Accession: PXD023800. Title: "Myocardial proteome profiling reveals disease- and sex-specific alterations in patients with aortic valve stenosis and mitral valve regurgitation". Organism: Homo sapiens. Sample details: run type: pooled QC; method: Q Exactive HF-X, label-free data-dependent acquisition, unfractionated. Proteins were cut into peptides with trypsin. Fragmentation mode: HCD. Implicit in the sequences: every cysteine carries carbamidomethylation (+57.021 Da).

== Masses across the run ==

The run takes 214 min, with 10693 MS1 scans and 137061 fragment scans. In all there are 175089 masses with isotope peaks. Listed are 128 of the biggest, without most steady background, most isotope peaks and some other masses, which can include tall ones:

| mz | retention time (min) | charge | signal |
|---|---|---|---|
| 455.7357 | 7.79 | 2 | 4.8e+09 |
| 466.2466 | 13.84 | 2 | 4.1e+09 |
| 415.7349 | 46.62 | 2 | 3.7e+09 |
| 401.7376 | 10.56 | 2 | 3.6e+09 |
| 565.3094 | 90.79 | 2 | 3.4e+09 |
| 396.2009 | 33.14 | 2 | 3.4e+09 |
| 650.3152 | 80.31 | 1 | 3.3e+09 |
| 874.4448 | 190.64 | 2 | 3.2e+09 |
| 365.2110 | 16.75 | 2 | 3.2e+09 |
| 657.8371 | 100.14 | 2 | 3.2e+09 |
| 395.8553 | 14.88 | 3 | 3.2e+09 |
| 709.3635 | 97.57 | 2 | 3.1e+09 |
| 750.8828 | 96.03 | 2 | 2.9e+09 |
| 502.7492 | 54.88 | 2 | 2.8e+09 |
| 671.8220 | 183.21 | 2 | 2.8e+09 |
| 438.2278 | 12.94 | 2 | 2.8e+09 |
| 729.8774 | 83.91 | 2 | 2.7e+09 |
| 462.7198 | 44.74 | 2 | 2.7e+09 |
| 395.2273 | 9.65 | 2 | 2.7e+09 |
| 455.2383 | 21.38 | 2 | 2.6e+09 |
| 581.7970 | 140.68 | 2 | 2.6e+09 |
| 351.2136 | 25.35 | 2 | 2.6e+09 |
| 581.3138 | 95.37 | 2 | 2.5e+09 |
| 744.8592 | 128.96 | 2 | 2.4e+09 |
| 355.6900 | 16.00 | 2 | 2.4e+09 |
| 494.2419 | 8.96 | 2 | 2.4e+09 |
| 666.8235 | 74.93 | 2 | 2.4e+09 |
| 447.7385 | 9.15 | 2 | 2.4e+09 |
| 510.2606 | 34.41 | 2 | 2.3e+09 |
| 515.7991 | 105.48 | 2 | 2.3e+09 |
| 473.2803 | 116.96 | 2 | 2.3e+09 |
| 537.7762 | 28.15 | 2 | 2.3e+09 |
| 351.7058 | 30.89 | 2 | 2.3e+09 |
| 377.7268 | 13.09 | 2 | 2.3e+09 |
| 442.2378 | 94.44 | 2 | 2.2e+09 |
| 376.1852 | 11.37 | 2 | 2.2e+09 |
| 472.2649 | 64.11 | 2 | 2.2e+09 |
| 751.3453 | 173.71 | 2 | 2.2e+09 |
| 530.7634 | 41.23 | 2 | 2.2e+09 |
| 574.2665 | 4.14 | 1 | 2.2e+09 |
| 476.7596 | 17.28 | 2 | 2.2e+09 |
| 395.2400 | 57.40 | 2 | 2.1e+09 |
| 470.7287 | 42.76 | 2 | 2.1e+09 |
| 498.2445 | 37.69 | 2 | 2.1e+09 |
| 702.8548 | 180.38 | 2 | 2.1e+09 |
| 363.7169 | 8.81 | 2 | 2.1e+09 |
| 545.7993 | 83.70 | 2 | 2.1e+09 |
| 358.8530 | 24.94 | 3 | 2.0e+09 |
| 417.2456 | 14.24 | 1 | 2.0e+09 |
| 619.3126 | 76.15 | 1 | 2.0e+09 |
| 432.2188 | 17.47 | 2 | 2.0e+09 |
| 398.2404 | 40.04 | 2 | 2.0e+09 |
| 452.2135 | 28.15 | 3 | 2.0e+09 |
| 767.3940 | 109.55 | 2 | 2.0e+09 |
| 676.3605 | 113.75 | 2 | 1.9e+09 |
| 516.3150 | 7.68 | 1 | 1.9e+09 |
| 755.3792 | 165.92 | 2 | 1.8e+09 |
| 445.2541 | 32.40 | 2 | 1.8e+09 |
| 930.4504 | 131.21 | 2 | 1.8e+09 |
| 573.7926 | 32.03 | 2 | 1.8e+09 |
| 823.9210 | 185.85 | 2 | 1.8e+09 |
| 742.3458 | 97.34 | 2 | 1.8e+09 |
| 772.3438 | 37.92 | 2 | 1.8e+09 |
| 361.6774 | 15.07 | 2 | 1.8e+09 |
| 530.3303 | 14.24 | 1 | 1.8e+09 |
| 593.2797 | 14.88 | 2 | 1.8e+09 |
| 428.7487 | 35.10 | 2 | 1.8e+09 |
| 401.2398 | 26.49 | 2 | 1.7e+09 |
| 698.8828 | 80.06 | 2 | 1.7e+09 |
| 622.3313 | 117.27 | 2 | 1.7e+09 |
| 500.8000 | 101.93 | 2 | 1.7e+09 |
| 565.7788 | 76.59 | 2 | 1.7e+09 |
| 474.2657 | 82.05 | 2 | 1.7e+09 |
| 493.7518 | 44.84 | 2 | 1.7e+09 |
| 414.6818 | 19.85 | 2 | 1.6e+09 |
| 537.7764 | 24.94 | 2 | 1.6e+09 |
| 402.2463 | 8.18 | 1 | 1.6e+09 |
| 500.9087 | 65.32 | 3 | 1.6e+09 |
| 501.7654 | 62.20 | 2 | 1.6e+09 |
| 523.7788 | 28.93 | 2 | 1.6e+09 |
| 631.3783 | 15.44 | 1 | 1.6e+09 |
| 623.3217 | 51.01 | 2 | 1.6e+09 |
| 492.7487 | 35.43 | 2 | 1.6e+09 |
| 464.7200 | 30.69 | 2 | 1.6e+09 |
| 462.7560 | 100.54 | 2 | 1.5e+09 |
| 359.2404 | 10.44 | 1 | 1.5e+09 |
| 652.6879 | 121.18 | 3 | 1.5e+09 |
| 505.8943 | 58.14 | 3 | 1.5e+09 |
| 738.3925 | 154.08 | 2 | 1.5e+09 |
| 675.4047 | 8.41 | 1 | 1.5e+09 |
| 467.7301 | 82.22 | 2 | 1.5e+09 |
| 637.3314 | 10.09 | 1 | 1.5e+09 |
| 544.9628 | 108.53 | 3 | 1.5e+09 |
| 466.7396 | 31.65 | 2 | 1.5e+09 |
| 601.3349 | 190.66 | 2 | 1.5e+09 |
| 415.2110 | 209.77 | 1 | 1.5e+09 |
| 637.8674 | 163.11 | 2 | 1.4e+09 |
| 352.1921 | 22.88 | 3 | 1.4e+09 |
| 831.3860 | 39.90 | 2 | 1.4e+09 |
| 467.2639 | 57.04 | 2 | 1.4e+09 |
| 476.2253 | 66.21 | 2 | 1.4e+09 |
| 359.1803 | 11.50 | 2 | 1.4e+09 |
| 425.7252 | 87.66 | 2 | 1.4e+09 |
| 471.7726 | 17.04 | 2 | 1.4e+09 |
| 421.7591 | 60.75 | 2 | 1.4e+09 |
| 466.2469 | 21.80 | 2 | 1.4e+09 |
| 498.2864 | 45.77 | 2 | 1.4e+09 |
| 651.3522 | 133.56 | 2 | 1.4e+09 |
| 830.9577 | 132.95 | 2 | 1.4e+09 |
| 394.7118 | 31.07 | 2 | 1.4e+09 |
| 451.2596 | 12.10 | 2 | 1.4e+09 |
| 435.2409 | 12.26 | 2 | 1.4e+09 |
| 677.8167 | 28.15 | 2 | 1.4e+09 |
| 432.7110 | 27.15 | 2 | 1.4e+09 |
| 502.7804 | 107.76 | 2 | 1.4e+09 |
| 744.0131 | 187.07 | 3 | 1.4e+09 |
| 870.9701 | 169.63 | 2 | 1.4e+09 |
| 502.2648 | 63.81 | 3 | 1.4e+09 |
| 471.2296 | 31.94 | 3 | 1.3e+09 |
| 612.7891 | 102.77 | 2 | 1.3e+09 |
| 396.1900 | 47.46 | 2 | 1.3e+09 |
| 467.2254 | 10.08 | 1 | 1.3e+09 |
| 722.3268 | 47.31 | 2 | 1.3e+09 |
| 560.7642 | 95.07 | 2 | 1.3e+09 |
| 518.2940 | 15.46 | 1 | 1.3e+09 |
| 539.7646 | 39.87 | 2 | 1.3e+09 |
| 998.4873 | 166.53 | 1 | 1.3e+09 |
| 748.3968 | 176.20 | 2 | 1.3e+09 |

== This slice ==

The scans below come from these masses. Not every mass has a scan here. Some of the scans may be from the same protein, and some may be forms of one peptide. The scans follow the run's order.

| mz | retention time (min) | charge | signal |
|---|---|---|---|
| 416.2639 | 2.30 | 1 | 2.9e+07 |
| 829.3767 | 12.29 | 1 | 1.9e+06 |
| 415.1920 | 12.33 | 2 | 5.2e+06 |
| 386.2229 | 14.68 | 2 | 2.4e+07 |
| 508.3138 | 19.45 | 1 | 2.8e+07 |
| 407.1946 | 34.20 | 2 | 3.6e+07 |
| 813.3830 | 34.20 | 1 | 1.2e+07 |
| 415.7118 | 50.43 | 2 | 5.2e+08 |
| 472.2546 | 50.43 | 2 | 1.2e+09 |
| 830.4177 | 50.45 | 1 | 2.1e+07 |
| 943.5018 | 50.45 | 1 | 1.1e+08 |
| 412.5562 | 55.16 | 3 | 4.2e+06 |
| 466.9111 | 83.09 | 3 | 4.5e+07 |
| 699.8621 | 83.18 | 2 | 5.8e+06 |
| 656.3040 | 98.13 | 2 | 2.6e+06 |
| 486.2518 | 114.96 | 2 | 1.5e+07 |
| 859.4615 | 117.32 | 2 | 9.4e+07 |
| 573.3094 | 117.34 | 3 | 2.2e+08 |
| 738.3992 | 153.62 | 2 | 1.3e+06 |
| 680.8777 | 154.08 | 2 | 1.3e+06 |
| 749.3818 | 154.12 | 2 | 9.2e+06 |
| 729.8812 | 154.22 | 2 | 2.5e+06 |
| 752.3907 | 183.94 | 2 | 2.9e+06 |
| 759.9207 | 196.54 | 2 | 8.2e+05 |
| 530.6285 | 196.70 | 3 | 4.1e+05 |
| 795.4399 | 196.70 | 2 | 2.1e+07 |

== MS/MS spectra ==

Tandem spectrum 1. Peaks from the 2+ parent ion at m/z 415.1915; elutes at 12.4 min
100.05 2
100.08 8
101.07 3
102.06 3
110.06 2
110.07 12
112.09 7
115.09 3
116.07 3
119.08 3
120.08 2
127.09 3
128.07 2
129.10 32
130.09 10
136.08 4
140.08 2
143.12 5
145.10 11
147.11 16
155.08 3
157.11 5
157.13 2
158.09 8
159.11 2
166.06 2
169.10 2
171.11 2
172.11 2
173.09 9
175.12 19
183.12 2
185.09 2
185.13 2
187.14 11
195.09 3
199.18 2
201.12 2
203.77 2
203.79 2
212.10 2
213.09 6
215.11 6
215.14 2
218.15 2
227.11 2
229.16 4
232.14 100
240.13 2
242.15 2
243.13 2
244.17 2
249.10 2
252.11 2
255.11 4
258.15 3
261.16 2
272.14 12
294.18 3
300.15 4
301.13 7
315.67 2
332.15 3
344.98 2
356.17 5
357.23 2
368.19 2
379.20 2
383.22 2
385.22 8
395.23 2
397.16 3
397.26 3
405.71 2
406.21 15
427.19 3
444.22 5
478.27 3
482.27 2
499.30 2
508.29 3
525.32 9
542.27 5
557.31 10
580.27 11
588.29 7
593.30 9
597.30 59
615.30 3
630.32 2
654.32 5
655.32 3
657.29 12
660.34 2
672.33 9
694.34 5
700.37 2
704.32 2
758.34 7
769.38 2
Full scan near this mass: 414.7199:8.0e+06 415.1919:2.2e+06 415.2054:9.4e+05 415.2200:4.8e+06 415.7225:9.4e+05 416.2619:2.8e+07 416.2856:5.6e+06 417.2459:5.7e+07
Interpretation: ATDM(+15.99)TFK
Assignment confidence: fairly confident, 90%
From: Myosin-7 (MYH7, P12883) (or a close relative)
Explained peaks: y(1)-H2O+ at 129.10, y(1)+ at 147.11, y(5)+ at 657.29, a(2)+ at 145.10, y(1)-NH3+ at 130.09, y(5)-CH4SO+ at 593.30, b(2)+ at 173.09, y(6)+ at 758.34, y(6)-CH4SO+ at 694.34, y(4)+ at 542.27, y(2)+ at 294.18, b(2)-H2O+ at 155.08, y(4)-CH4SO+ at 478.27, F immonium at 120.08, y(3)+ at 395.23
Probable second peptide in the scan: RDLPDGR (2+), giving y(1)+ at 175.12, y(2)+ at 232.14, b(2)+ at 272.14, y(4)+ at 444.22, b(4)+ at 482.27, y(5)+ at 557.31, b(5)+ at 597.30, b(6)+ at 654.32, y(6)+ at 672.33

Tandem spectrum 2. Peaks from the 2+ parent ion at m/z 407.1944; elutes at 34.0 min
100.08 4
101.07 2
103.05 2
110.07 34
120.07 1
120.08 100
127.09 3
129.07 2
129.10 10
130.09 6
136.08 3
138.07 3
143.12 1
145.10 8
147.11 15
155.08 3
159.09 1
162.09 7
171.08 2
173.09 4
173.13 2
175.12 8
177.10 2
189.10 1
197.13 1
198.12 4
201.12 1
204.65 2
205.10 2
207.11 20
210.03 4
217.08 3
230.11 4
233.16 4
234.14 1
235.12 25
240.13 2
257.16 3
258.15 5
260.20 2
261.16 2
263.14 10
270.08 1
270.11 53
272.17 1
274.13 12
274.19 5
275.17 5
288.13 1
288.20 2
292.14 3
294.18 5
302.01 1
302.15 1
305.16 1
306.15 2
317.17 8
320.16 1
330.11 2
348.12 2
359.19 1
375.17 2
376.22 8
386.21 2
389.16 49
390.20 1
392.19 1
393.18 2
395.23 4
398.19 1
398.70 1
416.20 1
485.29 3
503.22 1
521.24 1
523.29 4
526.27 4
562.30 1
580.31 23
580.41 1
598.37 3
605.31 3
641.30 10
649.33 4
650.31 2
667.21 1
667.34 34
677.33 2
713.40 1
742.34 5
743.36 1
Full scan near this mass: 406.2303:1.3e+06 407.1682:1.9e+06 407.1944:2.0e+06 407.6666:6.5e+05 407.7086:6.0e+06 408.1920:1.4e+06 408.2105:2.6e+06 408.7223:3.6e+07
Relative to scan 1, this peptide measures about 15.99 Da lighter. The peaks in common include scan 1's b(2)+, y(1)+, y(2)+ and y(3)+. Moved by the same mass: scan 1's y(4)+ to 526.27, y(5)+ to 641.30, y(6)+ to 742.34.
Interpretation: ATDMTFK
Assignment confidence: confident, 99%
From: Myosin-7 (MYH7, P12883) (or a close relative)
Explained peaks: F immonium at 120.08, b(3)-H2O+ at 270.11, y(1)+ at 147.11, y(1)-H2O+ at 129.10, y(5)+ at 641.30, a(2)+ at 145.10, y(1)-NH3+ at 130.09, y(2)+ at 294.18, y(6)+ at 742.34, y(4)+ at 526.27, y(3)+ at 395.23, b(2)+ at 173.09, b(2)-H2O+ at 155.08, TDM-H2O internal at 330.11, TDM internal at 348.12, precursor-H2O++ at 398.19
Probable second peptide in the scan: FSGFTQK (2+), giving y(2)+ at 275.17, y(3)+ at 376.22, y(4)+ at 523.29, y(5)+ at 580.31, y(6)+ at 667.34

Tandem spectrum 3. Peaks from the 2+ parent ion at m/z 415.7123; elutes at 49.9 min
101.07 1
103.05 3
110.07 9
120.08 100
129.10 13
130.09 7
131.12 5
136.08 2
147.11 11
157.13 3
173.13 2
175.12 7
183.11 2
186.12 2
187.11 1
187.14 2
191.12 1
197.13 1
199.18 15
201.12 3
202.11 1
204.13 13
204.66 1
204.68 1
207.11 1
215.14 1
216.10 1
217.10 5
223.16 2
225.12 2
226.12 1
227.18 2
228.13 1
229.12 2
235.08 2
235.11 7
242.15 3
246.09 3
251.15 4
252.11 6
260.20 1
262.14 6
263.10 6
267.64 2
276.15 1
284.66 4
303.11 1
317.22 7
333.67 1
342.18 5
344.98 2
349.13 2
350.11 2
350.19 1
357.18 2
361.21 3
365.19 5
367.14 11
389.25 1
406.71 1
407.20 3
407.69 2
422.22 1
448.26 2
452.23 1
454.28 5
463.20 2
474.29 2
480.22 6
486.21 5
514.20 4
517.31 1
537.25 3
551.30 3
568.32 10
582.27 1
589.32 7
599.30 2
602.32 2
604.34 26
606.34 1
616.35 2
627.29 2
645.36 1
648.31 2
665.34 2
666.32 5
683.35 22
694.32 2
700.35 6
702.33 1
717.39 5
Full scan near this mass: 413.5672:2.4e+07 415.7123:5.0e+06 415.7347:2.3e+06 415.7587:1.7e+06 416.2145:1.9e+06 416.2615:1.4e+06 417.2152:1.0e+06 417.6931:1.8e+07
Interpretation: FDNHLGK
Assignment confidence: confident, 99%
From: Myosin-7 (MYH7, P12883)
Explained peaks: F immonium at 120.08, y(6)+ at 683.35, y(1)-H2O+ at 129.10, y(2)+ at 204.13, DNH internal at 367.14, y(1)+ at 147.11, y(5)+ at 568.32, H immonium at 110.07, y(1)-NH3+ at 130.09, a(2)+ at 235.11, y(3)+ at 317.22, DNHL internal at 480.22, NH internal at 252.11, b(2)+ at 263.10, NHL internal at 365.19, a(4)+ at 486.21, y(4)+ at 454.28, y(6)++ at 342.18, y(6)-NH3+ at 666.32, y(5)++ at 284.66, b(4)+ at 514.20, HL internal at 251.15, precursor-NH3++ at 407.20, y(5)-NH3+ at 551.30, y(2)-H2O+ at 186.12, b(5)+ at 627.29, a(5)+ at 599.30, y(6)-H2O+ at 665.34, HL-CO internal at 223.16, precursor-H2O++ at 406.71, y(2)-NH3+ at 187.11, NHLG internal at 422.22, y(5)-NH3++ at 276.15, y(6)-NH3++ at 333.67

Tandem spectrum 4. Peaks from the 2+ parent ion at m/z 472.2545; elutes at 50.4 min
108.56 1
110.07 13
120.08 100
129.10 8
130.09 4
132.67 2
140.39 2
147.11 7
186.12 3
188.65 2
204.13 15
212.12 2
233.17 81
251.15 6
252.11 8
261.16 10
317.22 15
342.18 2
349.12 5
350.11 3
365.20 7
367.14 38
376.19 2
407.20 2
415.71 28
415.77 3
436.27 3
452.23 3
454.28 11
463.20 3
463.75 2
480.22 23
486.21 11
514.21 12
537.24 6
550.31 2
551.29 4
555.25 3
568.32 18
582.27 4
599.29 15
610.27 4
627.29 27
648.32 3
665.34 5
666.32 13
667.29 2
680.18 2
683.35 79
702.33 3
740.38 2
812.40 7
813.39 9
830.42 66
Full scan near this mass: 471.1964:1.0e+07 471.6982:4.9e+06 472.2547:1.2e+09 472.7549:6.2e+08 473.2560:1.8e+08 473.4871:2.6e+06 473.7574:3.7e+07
Against scan 3, this peptide measures about 113.08 Da heavier. The two peak together, so the shorter may have broken off the longer in the ion source. The peaks in common include that scan's y(1)+, y(2)+, y(3)+, y(4)+, y(5)+, y(6)+ and y(6)++. Moved by the same mass: that scan's b(2)+ to 376.19 (b(3)+ here), b(4)+ to 627.29 (b(5)+ here), b(5)+ to 740.38 (b(6)+ here).
Interpretation: LFDNHLGK
Assignment confidence: confident, 99%
From: Myosin-7 (MYH7, P12883)
Explained peaks: F immonium at 120.08, a(2)+ at 233.17, y(6)+ at 683.35, y(7)+ at 830.42, DNH internal at 367.14, y(7)++ at 415.71, b(5)+ at 627.29, DNHL internal at 480.22, y(5)+ at 568.32, y(2)+ at 204.13, a(5)+ at 599.29, y(3)+ at 317.22, y(6)-NH3+ at 666.32, H immonium at 110.07, FDNH internal at 514.21, y(4)+ at 454.28, b(2)+ at 261.16, y(7)-NH3+ at 813.39, y(1)-H2O+ at 129.10, NH internal at 252.11, y(1)+ at 147.11, NHL internal at 365.20, y(7)-H2O+ at 812.40, HL internal at 251.15, y(6)-H2O+ at 665.34, y(5)-NH3+ at 551.29, b(5)-NH3+ at 610.27, y(1)-NH3+ at 130.09, y(2)-H2O+ at 186.12, y(4)-H2O+ at 436.27, y(6)++ at 342.18, y(7)-NH3++ at 407.20, b(6)+ at 740.38, b(3)+ at 376.19, precursor-NH3++ at 463.75

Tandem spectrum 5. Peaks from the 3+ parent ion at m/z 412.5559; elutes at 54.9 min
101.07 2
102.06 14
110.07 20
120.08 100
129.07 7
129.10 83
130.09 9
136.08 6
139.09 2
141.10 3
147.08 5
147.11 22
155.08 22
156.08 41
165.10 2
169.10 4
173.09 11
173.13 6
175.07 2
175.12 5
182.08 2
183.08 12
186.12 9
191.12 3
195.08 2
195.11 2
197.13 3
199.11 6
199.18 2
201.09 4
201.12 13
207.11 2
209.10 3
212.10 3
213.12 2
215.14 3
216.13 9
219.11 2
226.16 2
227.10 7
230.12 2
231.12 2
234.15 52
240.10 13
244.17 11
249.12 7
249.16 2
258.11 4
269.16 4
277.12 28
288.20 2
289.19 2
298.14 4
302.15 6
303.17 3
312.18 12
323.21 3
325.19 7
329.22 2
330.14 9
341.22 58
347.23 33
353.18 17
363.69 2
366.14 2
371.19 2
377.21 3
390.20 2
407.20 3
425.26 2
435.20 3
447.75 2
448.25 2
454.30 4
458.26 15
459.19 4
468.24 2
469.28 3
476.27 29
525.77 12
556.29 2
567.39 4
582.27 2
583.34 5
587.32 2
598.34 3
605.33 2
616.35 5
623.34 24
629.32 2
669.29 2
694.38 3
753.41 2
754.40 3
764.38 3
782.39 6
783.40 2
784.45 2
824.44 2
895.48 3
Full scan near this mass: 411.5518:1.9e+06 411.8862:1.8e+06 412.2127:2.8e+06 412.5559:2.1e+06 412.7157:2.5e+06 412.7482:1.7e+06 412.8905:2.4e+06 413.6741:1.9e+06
Interpretation: GKPEAHFSLIH
Assignment confidence: fairly confident, 85%
From: Myosin-7 (MYH7, P12883) (or a close relative)
Explained peaks: F immonium at 120.08, y(1)+ at 156.08, H immonium at 110.07, E immonium at 102.06, y(9)++ at 525.77, b(2)+ at 186.12, b(6)-NH3++ at 302.15, y(5)+ at 616.35, b(2)-NH3+ at 169.10, PEA internal at 298.14, y(2)+ at 269.16, y(4)+ at 469.28, y(6)++ at 377.21, PEAH internal at 435.20, y(5)-H2O+ at 598.34, y(7)+ at 824.44, y(6)+ at 753.41, PEAHF internal at 582.27, y(8)-H2O++ at 468.24

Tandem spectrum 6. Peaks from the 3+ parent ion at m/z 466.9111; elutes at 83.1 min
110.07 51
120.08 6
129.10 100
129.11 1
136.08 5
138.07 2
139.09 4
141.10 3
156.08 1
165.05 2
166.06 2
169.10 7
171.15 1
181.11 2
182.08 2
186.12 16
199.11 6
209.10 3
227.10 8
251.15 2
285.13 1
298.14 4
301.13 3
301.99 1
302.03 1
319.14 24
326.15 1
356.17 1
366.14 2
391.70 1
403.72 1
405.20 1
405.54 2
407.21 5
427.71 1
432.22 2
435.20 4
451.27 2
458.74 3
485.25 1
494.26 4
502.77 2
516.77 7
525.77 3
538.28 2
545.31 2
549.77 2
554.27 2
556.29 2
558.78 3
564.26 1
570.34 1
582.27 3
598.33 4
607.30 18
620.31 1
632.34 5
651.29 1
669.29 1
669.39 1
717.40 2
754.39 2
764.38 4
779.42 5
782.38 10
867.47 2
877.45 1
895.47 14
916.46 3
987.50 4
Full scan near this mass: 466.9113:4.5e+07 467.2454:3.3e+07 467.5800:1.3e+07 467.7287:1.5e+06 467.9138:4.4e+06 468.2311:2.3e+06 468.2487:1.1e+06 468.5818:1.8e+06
Relative to scan 5, this peptide measures about 163.07 Da heavier. Shared peaks include scan 5's b(2)+. Shifted by that mass: that scan's y(1)+ to 319.14 (y(2)+ here), y(2)+ to 432.22 (y(3)+ here), y(4)+ to 632.34 (y(5)+ here), y(5)+ to 779.42 (y(6)+ here), y(6)+ to 916.46 (y(7)+ here).
Interpretation: GKPEAHFSLIHY
Assignment confidence: confident, 99%
From: Myosin-7 (MYH7, P12883) (or a close relative)
Explained peaks: H immonium at 110.07, y(2)+ at 319.14, y(10)++ at 607.30, b(2)+ at 186.12, PE internal at 227.10, b(2)-NH3+ at 169.10, F immonium at 120.08, PE-CO internal at 199.11, y(5)+ at 632.34, y(6)+ at 779.42, Y immonium at 136.08, PEAH internal at 435.20, PEA internal at 298.14, y(8)++ at 494.26, y(8)+ at 987.50, y(7)++ at 458.74, PEAHF internal at 582.27, AH internal at 209.10, y(9)++ at 558.78, y(7)+ at 916.46, y(2)-H2O+ at 301.13, AH-CO internal at 181.11, y(9)-H2O++ at 549.77, SLIH internal at 451.27, IH internal at 251.15, y(1)+ at 182.08, y(3)+ at 432.22, y(4)+ at 545.31, b(8)++ at 427.71, HF internal at 285.13, y(10)+++ at 405.20, y(8)-H2O++ at 485.25, AHF internal at 356.17, b(6)+ at 620.31

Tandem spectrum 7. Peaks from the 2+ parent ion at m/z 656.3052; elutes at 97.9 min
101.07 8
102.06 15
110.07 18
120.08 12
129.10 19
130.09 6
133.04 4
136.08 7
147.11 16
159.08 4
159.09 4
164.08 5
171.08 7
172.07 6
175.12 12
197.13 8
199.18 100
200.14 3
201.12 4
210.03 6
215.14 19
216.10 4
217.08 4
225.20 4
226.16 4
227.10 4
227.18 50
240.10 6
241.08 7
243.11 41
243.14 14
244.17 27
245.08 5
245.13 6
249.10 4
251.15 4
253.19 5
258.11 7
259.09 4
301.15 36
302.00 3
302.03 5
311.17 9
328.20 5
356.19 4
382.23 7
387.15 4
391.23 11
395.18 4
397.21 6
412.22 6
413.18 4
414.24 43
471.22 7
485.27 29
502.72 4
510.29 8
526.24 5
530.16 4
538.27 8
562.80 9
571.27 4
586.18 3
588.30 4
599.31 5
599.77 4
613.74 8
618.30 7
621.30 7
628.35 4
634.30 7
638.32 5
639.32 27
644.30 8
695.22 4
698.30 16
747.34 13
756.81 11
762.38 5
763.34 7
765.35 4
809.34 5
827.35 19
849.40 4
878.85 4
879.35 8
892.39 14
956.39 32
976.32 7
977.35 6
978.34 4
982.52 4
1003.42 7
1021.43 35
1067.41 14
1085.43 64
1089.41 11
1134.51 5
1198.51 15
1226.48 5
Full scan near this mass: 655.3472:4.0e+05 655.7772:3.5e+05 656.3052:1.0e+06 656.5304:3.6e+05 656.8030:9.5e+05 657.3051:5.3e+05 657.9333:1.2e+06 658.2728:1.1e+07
Interpretation: ILEEECM(+15.99)FPK
Assignment confidence: confident, 99%
From: Myosin-7 (MYH7, P12883) (or a close relative)
Explained peaks: a(2)+ at 199.18, y(8)+ at 1085.43, b(2)+ at 227.18, y(8)-CH4SO+ at 1021.43, y(7)+ at 956.39, y(2)+ at 244.17, y(6)+ at 827.35, y(1)-H2O+ at 129.10, y(1)+ at 147.11, y(5)+ at 698.30, y(9)+ at 1198.51, E immonium at 102.06, y(7)-CH4SO+ at 892.39, y(8)-H2O+ at 1067.41, F immonium at 120.08, y(3)+ at 391.23, y(4)+ at 538.27, y(6)-CH4SO+ at 763.34, y(1)-NH3+ at 130.09, y(6)-H2O+ at 809.34, y(9)-CH4SO+ at 1134.51, y(2)-H2O+ at 226.16, y(9)++ at 599.77, C(cam) immonium at 133.04

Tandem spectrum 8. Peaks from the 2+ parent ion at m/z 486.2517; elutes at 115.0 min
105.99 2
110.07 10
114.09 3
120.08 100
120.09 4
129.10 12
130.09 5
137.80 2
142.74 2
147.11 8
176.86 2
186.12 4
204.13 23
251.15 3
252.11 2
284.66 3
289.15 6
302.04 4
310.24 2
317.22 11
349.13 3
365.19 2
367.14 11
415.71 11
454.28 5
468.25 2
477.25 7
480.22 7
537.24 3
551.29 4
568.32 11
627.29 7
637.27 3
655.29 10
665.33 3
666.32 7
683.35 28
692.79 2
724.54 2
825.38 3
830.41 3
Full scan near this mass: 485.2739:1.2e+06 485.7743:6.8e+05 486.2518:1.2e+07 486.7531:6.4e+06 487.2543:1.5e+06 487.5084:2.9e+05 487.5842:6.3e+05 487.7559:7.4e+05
Against scan 4, the neutral mass is about 27.99 Da heavier. Recurring here: that scan's y(1)+, y(2)+, y(3)+, y(4)+, y(5)+, y(6)+, y(7)+ and y(7)++. Moved by the same mass: scan 4's b(2)+ to 289.15, b(5)+ to 655.29.
Interpretation: (+27.99)-LFDNHLGK
Assignment confidence: fairly confident, 85%
From: Myosin-7 (MYH7, P12883)
Explained peaks: F immonium at 120.08, y(6)+ at 683.35, y(2)+ at 204.13, y(1)-H2O+ at 129.10, y(7)++ at 415.71, y(5)+ at 568.32, DNH internal at 367.14, y(3)+ at 317.22, b(5)+ at 655.29, H immonium at 110.07, y(1)+ at 147.11, precursor-H2O++ at 477.25, y(6)-NH3+ at 666.32, DNHL internal at 480.22, a(5)+ at 627.29, b(2)+ at 289.15, y(1)-NH3+ at 130.09, y(4)+ at 454.28, y(5)-NH3+ at 551.29, y(2)-H2O+ at 186.12, b(7)+ at 825.38, y(6)-H2O+ at 665.33, y(5)++ at 284.66, HL internal at 251.15, b(5)-H2O+ at 637.27, y(7)+ at 830.41, a(1)+ at 114.09, NHL internal at 365.19, NH internal at 252.11

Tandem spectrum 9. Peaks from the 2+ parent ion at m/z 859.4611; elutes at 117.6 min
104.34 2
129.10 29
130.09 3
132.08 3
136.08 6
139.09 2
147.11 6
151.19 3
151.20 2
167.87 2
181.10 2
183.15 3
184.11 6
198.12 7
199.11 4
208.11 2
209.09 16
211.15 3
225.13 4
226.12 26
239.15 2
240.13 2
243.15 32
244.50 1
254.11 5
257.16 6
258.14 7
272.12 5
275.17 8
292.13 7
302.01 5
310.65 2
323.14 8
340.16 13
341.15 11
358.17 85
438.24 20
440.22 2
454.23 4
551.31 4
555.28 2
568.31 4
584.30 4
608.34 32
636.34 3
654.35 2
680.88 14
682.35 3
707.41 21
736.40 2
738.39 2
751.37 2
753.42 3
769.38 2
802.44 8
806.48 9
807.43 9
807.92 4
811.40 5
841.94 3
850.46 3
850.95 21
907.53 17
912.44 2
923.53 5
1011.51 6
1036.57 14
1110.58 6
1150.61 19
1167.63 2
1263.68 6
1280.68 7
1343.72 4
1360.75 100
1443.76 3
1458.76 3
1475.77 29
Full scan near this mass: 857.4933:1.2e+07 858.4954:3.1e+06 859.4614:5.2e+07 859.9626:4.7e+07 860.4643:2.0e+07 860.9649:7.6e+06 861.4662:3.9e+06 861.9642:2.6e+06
Interpretation: NKDPLNETVVGLYQK
Assignment confidence: confident, 99%
From: Myosin-7 (MYH7, P12883) (or a close relative)
Explained peaks: y(12)+ at 1360.75, b(3)+ at 358.17, b(2)+ at 243.15, y(5)+ at 608.34, y(13)+ at 1475.77, y(1)-H2O+ at 129.10, b(2)-NH3+ at 226.12, y(6)+ at 707.41, precursor-NH3++ at 850.95, y(3)+ at 438.24, y(10)+ at 1150.61, y(8)+ at 907.53, y(9)+ at 1036.57, y(12)++ at 680.88, b(3)-H2O+ at 340.16, b(3)-NH3+ at 341.15, y(7)+ at 806.48, y(14)++ at 802.44, y(2)+ at 275.17, y(2)-NH3+ at 258.14, YQ internal at 292.13, b(12)+ at 1280.68, y(11)+ at 1263.68, y(1)+ at 147.11, b(10)+ at 1110.58, Y immonium at 136.08, b(9)+ at 1011.51, y(2)-H2O+ at 257.16, b(7)+ at 811.40, b(2)-H2O+ at 225.13, b(11)++ at 584.30, y(12)-NH3+ at 1343.72, b(5)+ at 568.31, PLNE internal at 454.23, y(4)+ at 551.31, b(13)+ at 1443.76, PL-CO internal at 183.15, y(1)-NH3+ at 130.09, precursor-H2O++ at 850.46, PL internal at 211.15, b(6)+ at 682.35, y(13)-NH3+ at 1458.76, b(8)+ at 912.44, y(13)++ at 738.39, DPLN internal at 440.22, PLNETV internal at 654.35, PLNET internal at 555.28

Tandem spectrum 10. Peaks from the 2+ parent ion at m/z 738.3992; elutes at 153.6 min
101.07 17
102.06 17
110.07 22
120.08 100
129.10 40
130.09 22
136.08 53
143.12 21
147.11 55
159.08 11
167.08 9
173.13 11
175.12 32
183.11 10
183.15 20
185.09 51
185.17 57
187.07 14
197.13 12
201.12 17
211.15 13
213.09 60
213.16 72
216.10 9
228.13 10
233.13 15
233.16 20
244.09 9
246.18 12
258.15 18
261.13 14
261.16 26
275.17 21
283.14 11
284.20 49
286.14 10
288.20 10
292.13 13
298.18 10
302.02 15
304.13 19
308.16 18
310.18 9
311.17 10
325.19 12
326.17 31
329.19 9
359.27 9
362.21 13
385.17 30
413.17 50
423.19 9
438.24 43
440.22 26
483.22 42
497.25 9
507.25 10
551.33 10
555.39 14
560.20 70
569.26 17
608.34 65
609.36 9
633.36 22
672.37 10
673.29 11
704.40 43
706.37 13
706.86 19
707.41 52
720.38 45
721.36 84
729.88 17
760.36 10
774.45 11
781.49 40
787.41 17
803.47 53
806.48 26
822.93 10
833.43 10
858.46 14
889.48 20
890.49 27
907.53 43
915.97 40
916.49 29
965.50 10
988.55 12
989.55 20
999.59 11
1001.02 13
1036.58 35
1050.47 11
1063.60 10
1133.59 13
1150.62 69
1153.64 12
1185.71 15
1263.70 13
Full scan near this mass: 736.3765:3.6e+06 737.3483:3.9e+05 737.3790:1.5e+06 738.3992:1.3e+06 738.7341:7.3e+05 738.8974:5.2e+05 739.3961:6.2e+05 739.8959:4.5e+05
Relative to scan 9, this peptide measures about 242.12 Da lighter. Shared peaks include that scan's y(4)+, y(5)+, y(6)+, y(7)+, y(8)+, y(9)+, y(10)+ and y(11)+.
Interpretation: DPLNETVVGLYQK
Assignment confidence: fairly confident, 90%
From: Myosin-7 (MYH7, P12883) (or a close relative)
Explained peaks: y(10)+ at 1150.62, y(5)+ at 608.34, b(2)+ at 213.09, y(1)+ at 147.11, Y immonium at 136.08, y(6)+ at 707.41, a(2)+ at 185.09, y(8)+ at 907.53, y(3)+ at 438.24, y(1)-H2O+ at 129.10, y(9)+ at 1036.58, b(3)+ at 326.17, b(4)+ at 440.22, y(7)+ at 806.48, y(1)-NH3+ at 130.09, y(2)+ at 275.17, b(3)-H2O+ at 308.16, y(2)-NH3+ at 258.15, Q immonium at 101.07, E immonium at 102.06, precursor-NH3++ at 729.88, b(5)+ at 569.26, y(11)+ at 1263.70, y(10)-NH3+ at 1133.59, PLN internal at 325.19, y(4)+ at 551.33, y(12)-NH3++ at 672.37, a(3)+ at 298.18, b(4)-NH3+ at 423.19

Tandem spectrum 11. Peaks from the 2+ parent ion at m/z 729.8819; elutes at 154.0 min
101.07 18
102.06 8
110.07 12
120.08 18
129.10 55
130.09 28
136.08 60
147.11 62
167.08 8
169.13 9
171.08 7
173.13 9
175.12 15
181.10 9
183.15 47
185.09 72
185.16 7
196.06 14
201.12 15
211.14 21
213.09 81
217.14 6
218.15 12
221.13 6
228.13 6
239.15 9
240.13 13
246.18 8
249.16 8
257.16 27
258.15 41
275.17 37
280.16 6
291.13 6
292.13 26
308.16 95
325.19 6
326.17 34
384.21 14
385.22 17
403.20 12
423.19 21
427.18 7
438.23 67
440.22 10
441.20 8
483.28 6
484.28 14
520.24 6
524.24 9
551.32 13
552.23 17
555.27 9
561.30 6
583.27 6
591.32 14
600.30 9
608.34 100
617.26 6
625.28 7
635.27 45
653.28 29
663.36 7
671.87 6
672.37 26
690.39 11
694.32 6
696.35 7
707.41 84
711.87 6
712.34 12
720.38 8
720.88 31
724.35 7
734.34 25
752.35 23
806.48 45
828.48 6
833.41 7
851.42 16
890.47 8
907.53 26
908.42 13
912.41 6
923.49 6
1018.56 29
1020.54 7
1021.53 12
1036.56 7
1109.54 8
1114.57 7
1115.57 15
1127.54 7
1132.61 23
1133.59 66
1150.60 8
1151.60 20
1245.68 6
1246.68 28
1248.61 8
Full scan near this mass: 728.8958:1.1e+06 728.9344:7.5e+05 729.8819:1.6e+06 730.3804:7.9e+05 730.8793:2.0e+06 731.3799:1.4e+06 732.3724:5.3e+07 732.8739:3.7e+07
Compared with scan 10, the neutral mass is about 17.03 Da lighter. Shared peaks include that scan's y(2)+, y(3)+, y(4)+, y(5)+, y(6)+, y(7)+, y(8)+ and y(9)+. Moved by the same mass: scan 10's b(4)+ to 423.19, b(5)+ to 552.23, y(10)+ to 1133.59, y(11)+ to 1246.68.
Interpretation: DPLN(-17.03)ETVVGLYQK
Assignment confidence: leaning, 75%
From: Myosin-7 (MYH7, P12883) (or a close relative), if the peptide is right
Explained peaks: y(5)+ at 608.34, b(3)-H2O+ at 308.16, y(6)+ at 707.41, b(2)+ at 213.09, a(2)+ at 185.09, y(3)+ at 438.23, y(10)+ at 1133.59, y(1)+ at 147.11, Y immonium at 136.08, y(1)-H2O+ at 129.10, PL-CO internal at 183.15, y(7)+ at 806.48, b(6)-H2O+ at 635.27, y(2)-NH3+ at 258.15, y(2)+ at 275.17, b(3)+ at 326.17, precursor-H2O++ at 720.88, y(9)-H2O+ at 1018.56, b(6)+ at 653.28, y(1)-NH3+ at 130.09, y(11)+ at 1246.68, y(2)-H2O+ at 257.16, y(12)++ at 672.37, YQ internal at 292.13, y(8)+ at 907.53, b(7)-H2O+ at 734.34, b(7)+ at 752.35, b(4)+ at 423.19, PL internal at 211.14, Q immonium at 101.07, b(5)+ at 552.23, b(8)+ at 851.42, TV internal at 201.12, y(10)-H2O+ at 1115.57, y(5)-NH3+ at 591.32, y(4)+ at 551.32, b(10)+ at 1021.53, y(6)-NH3+ at 690.39, a(5)+ at 524.24, TV-CO internal at 173.13, LN(-17.03)ET internal at 441.20, E immonium at 102.06, a(6)+ at 625.28, y(12)-H2O++ at 663.36, y(9)+ at 1036.56, b(8)-H2O+ at 833.41, a(7)+ at 724.35, N(-17.03)ETV internal at 427.18

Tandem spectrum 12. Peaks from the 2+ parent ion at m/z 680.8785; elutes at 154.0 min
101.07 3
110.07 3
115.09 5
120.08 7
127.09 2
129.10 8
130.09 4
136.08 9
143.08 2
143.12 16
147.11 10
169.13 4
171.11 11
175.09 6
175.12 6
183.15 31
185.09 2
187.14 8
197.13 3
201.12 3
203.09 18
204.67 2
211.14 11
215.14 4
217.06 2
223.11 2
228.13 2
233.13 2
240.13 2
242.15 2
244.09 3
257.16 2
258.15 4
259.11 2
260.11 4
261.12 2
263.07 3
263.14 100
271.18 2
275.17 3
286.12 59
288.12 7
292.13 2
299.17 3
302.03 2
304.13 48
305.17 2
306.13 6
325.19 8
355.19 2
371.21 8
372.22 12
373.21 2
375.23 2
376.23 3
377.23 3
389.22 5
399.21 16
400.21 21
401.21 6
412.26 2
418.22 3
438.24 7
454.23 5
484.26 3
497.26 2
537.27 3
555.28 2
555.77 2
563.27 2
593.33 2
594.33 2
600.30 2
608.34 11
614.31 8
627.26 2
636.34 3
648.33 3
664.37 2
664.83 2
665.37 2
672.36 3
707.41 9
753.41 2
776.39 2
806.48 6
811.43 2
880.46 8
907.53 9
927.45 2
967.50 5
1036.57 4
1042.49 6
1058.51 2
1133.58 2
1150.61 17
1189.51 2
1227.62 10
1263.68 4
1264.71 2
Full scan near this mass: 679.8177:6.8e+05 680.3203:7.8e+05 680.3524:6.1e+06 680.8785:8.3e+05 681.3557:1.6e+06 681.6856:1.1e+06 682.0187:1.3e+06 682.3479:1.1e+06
Relative to scan 10, this peptide measures about 115.04 Da lighter. The peaks in common include scan 10's y(2)+, y(3)+, y(5)+, y(6)+, y(7)+, y(8)+, y(9)+ and y(10)+. Moved by the same mass: that scan's b(5)+ to 454.23 (b(4)+ here).
Interpretation: PLNETVVGLYQK
Assignment confidence: confident, 99%
From: Myosin-7 (MYH7, P12883) (or a close relative)
Explained peaks: a(2)+ at 183.15, y(10)+ at 1150.61, b(2)+ at 211.14, y(5)+ at 608.34, y(1)+ at 147.11, y(6)+ at 707.41, Y immonium at 136.08, y(8)+ at 907.53, b(3)+ at 325.19, y(1)-H2O+ at 129.10, y(3)+ at 438.24, y(7)+ at 806.48, b(4)+ at 454.23, y(9)+ at 1036.57, y(2)-NH3+ at 258.15, y(1)-NH3+ at 130.09, y(2)+ at 275.17, precursor-NH3++ at 672.36, b(6)-H2O+ at 636.34, Q immonium at 101.07, b(5)-H2O+ at 537.27, y(10)-NH3+ at 1133.58, y(2)-H2O+ at 257.16, b(5)+ at 555.28, b(7)+ at 753.41

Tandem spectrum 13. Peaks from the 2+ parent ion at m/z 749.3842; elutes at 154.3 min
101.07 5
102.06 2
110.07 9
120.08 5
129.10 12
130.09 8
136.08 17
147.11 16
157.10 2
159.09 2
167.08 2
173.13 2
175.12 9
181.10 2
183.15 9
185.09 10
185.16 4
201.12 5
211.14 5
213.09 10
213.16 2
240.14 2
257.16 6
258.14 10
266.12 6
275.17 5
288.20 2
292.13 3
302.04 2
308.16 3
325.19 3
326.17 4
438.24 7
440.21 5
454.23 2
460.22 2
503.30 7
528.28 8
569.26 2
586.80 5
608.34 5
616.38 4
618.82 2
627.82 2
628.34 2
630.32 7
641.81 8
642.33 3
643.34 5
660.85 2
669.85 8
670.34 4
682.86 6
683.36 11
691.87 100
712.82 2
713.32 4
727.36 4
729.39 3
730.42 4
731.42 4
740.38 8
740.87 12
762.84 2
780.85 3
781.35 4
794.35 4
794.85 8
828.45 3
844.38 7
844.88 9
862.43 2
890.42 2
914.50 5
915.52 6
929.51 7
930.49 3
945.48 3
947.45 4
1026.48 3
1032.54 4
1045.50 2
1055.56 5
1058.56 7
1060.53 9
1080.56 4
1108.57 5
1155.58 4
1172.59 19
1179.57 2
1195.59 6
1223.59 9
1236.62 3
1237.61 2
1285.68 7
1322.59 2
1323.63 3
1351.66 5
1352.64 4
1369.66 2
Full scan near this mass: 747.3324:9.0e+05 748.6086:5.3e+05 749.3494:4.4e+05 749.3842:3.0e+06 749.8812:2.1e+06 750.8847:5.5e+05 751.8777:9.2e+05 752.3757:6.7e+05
Interpretation: unassigned

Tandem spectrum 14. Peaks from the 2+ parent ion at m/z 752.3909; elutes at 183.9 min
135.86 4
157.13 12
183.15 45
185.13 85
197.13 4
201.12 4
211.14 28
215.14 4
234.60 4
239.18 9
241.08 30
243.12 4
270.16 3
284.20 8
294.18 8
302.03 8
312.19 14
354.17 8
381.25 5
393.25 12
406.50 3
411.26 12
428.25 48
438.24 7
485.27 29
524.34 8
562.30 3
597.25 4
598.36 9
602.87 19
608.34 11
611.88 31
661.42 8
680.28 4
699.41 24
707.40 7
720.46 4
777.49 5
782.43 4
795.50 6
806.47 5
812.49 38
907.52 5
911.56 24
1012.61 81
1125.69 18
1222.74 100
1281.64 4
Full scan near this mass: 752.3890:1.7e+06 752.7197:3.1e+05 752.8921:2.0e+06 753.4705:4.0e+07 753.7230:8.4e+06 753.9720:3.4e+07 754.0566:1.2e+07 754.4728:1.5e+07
Interpretation: (+27.99)-DPLNETVVGLYQK
Assignment confidence: tentative, 40%
From: Myosin-7 (MYH7, P12883) (or a close relative), if the peptide is right
Explained peaks: b(2)+ at 241.08, y(5)+ at 608.34, b(3)+ at 354.17, y(3)+ at 438.24, y(6)+ at 707.40, y(7)+ at 806.47, y(8)+ at 907.52, b(5)+ at 597.25, b(6)-H2O+ at 680.28

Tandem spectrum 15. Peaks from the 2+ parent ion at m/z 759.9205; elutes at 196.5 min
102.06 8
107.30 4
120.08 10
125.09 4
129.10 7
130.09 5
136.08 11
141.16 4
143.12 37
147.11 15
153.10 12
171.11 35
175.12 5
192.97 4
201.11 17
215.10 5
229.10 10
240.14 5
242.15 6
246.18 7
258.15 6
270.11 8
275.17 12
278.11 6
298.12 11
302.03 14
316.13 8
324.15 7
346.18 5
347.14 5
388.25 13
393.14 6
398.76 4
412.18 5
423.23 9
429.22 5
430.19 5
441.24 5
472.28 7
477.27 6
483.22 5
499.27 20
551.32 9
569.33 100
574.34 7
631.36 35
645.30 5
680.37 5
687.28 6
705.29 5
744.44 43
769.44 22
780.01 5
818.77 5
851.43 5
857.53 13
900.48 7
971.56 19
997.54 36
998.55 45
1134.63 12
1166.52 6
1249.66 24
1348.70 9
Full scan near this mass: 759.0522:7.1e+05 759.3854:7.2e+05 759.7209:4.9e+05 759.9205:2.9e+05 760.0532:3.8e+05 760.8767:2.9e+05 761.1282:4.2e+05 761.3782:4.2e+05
Interpretation: GIVDYNIIGWLQK
Assignment confidence: confident, 99%
From: Myosin-7 (MYH7, P12883)
Explained peaks: y(6)+ at 744.44, a(2)+ at 143.12, b(2)+ at 171.11, y(5)+ at 631.36, y(10)+ at 1249.66, y(8)+ at 971.56, y(1)+ at 147.11, y(7)+ at 857.53, y(3)+ at 388.25, b(2)-H2O+ at 153.10, y(2)+ at 275.17, y(9)+ at 1134.63, Y immonium at 136.08, y(1)-H2O+ at 129.10, y(4)+ at 574.34, DYN internal at 393.14, y(2)-NH3+ at 258.15, y(1)-NH3+ at 130.09

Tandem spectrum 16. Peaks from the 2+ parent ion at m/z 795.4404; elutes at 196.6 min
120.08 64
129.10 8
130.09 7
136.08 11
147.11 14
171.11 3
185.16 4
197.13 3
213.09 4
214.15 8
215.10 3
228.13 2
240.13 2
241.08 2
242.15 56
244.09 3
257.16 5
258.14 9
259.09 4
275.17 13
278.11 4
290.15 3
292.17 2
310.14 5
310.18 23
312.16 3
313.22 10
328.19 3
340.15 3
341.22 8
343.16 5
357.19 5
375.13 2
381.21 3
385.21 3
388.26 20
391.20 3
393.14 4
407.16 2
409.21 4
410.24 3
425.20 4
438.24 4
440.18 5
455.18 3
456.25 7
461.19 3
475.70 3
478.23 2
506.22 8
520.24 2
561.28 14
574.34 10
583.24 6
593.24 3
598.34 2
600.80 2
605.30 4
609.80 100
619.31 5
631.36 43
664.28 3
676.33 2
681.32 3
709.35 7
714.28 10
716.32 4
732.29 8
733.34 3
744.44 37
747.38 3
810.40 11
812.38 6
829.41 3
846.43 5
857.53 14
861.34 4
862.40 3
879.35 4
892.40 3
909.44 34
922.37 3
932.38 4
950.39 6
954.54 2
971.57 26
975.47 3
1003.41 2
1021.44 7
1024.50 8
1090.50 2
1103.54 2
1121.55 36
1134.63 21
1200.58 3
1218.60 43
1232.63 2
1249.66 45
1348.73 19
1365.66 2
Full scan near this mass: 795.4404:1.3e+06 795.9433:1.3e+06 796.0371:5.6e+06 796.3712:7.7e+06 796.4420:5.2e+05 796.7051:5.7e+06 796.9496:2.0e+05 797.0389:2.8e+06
Relative to scan 15, the neutral mass is about 71.04 Da heavier. Recurring here: that scan's y(2)+, y(3)+, y(5)+, y(6)+, y(7)+, y(8)+, y(9)+ and y(10)+. Moved by the same mass: that scan's b(2)+ to 242.15 (b(3)+ here).
Interpretation: AGIVDYNIIGWLQK
Assignment confidence: confident, 99%
From: Myosin-7 (MYH7, P12883)
Explained peaks: b(3)+ at 242.15, y(10)+ at 1249.66, y(5)+ at 631.36, y(6)+ at 744.44, y(8)+ at 971.57, y(9)+ at 1134.63, y(3)+ at 388.26, y(11)+ at 1348.73, y(1)+ at 147.11, y(7)+ at 857.53, y(2)+ at 275.17, Y immonium at 136.08, a(4)+ at 313.22, y(2)-NH3+ at 258.14, y(1)-H2O+ at 129.10, a(3)+ at 214.15, b(4)+ at 341.22, DYNI internal at 506.22, y(1)-NH3+ at 130.09, b(5)+ at 456.25, y(2)-H2O+ at 257.16, b(8)+ at 846.43, b(6)+ at 619.31, YN internal at 278.11, b(5)-H2O+ at 438.24, b(7)-NH3+ at 716.32, DYN internal at 393.14, b(8)-NH3+ at 829.41, GI internal at 171.11, VD internal at 215.10, GIVD internal at 385.21, IVD internal at 328.19, YNI internal at 391.20, NI internal at 228.13, y(8)-NH3+ at 954.54, y(10)-NH3+ at 1232.63

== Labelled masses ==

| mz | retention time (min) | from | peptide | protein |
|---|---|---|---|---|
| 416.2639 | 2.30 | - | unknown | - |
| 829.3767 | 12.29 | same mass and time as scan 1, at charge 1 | ATDM(+15.99)TFK | MYH7 (or a close relative) |
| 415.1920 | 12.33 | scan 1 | ATDM(+15.99)TFK | MYH7 (or a close relative) |
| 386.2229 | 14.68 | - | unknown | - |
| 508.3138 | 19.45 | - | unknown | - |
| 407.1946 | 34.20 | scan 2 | ATDMTFK | MYH7 (or a close relative) |
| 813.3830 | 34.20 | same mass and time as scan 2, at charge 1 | ATDMTFK | MYH7 (or a close relative) |
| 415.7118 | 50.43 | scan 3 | FDNHLGK | MYH7 |
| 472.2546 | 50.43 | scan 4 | LFDNHLGK | MYH7 |
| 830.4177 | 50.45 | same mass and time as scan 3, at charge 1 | FDNHLGK | MYH7 |
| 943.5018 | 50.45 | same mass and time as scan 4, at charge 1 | LFDNHLGK | MYH7 |
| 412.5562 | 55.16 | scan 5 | GKPEAHFSLIH | MYH7 (or a close relative) |
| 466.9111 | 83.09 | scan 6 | GKPEAHFSLIHY | MYH7 (or a close relative) |
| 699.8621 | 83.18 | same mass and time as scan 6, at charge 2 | GKPEAHFSLIHY | MYH7 (or a close relative) |
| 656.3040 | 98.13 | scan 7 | ILEEECM(+15.99)FPK | MYH7 (or a close relative) |
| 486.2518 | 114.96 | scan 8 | (+27.99)-LFDNHLGK | MYH7 |
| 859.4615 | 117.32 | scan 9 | NKDPLNETVVGLYQK | MYH7 (or a close relative) |
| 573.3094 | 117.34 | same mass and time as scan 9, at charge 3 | NKDPLNETVVGLYQK | MYH7 (or a close relative) |
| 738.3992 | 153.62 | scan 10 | DPLNETVVGLYQK | MYH7 (or a close relative) |
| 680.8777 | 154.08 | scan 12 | PLNETVVGLYQK | MYH7 (or a close relative) |
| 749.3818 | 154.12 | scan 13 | unknown | - |
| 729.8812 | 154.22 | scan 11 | DPLN(-17.03)ETVVGLYQK (uncertain) | MYH7 (or a close relative), if the peptide is right |
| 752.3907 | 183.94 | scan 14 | (+27.99)-DPLNETVVGLYQK (only a guess) | MYH7 (or a close relative), if the peptide is right |
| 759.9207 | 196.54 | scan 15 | GIVDYNIIGWLQK | MYH7 |
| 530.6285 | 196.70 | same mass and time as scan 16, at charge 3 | AGIVDYNIIGWLQK | MYH7 |
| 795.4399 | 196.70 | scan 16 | AGIVDYNIIGWLQK | MYH7 |

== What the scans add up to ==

- Scans 1, 2, 3, 4, 5, 6, 7, 8, 9, 10, 12, 15 and 16: 11 peptides of Myosin-7 (MYH7, P12883). These scans cover residues 533-549, 552-559 and 571-611 of its 1935 residues. 7 of the peptides could also come from a close relative. Scans 11 and 14 may belong here too.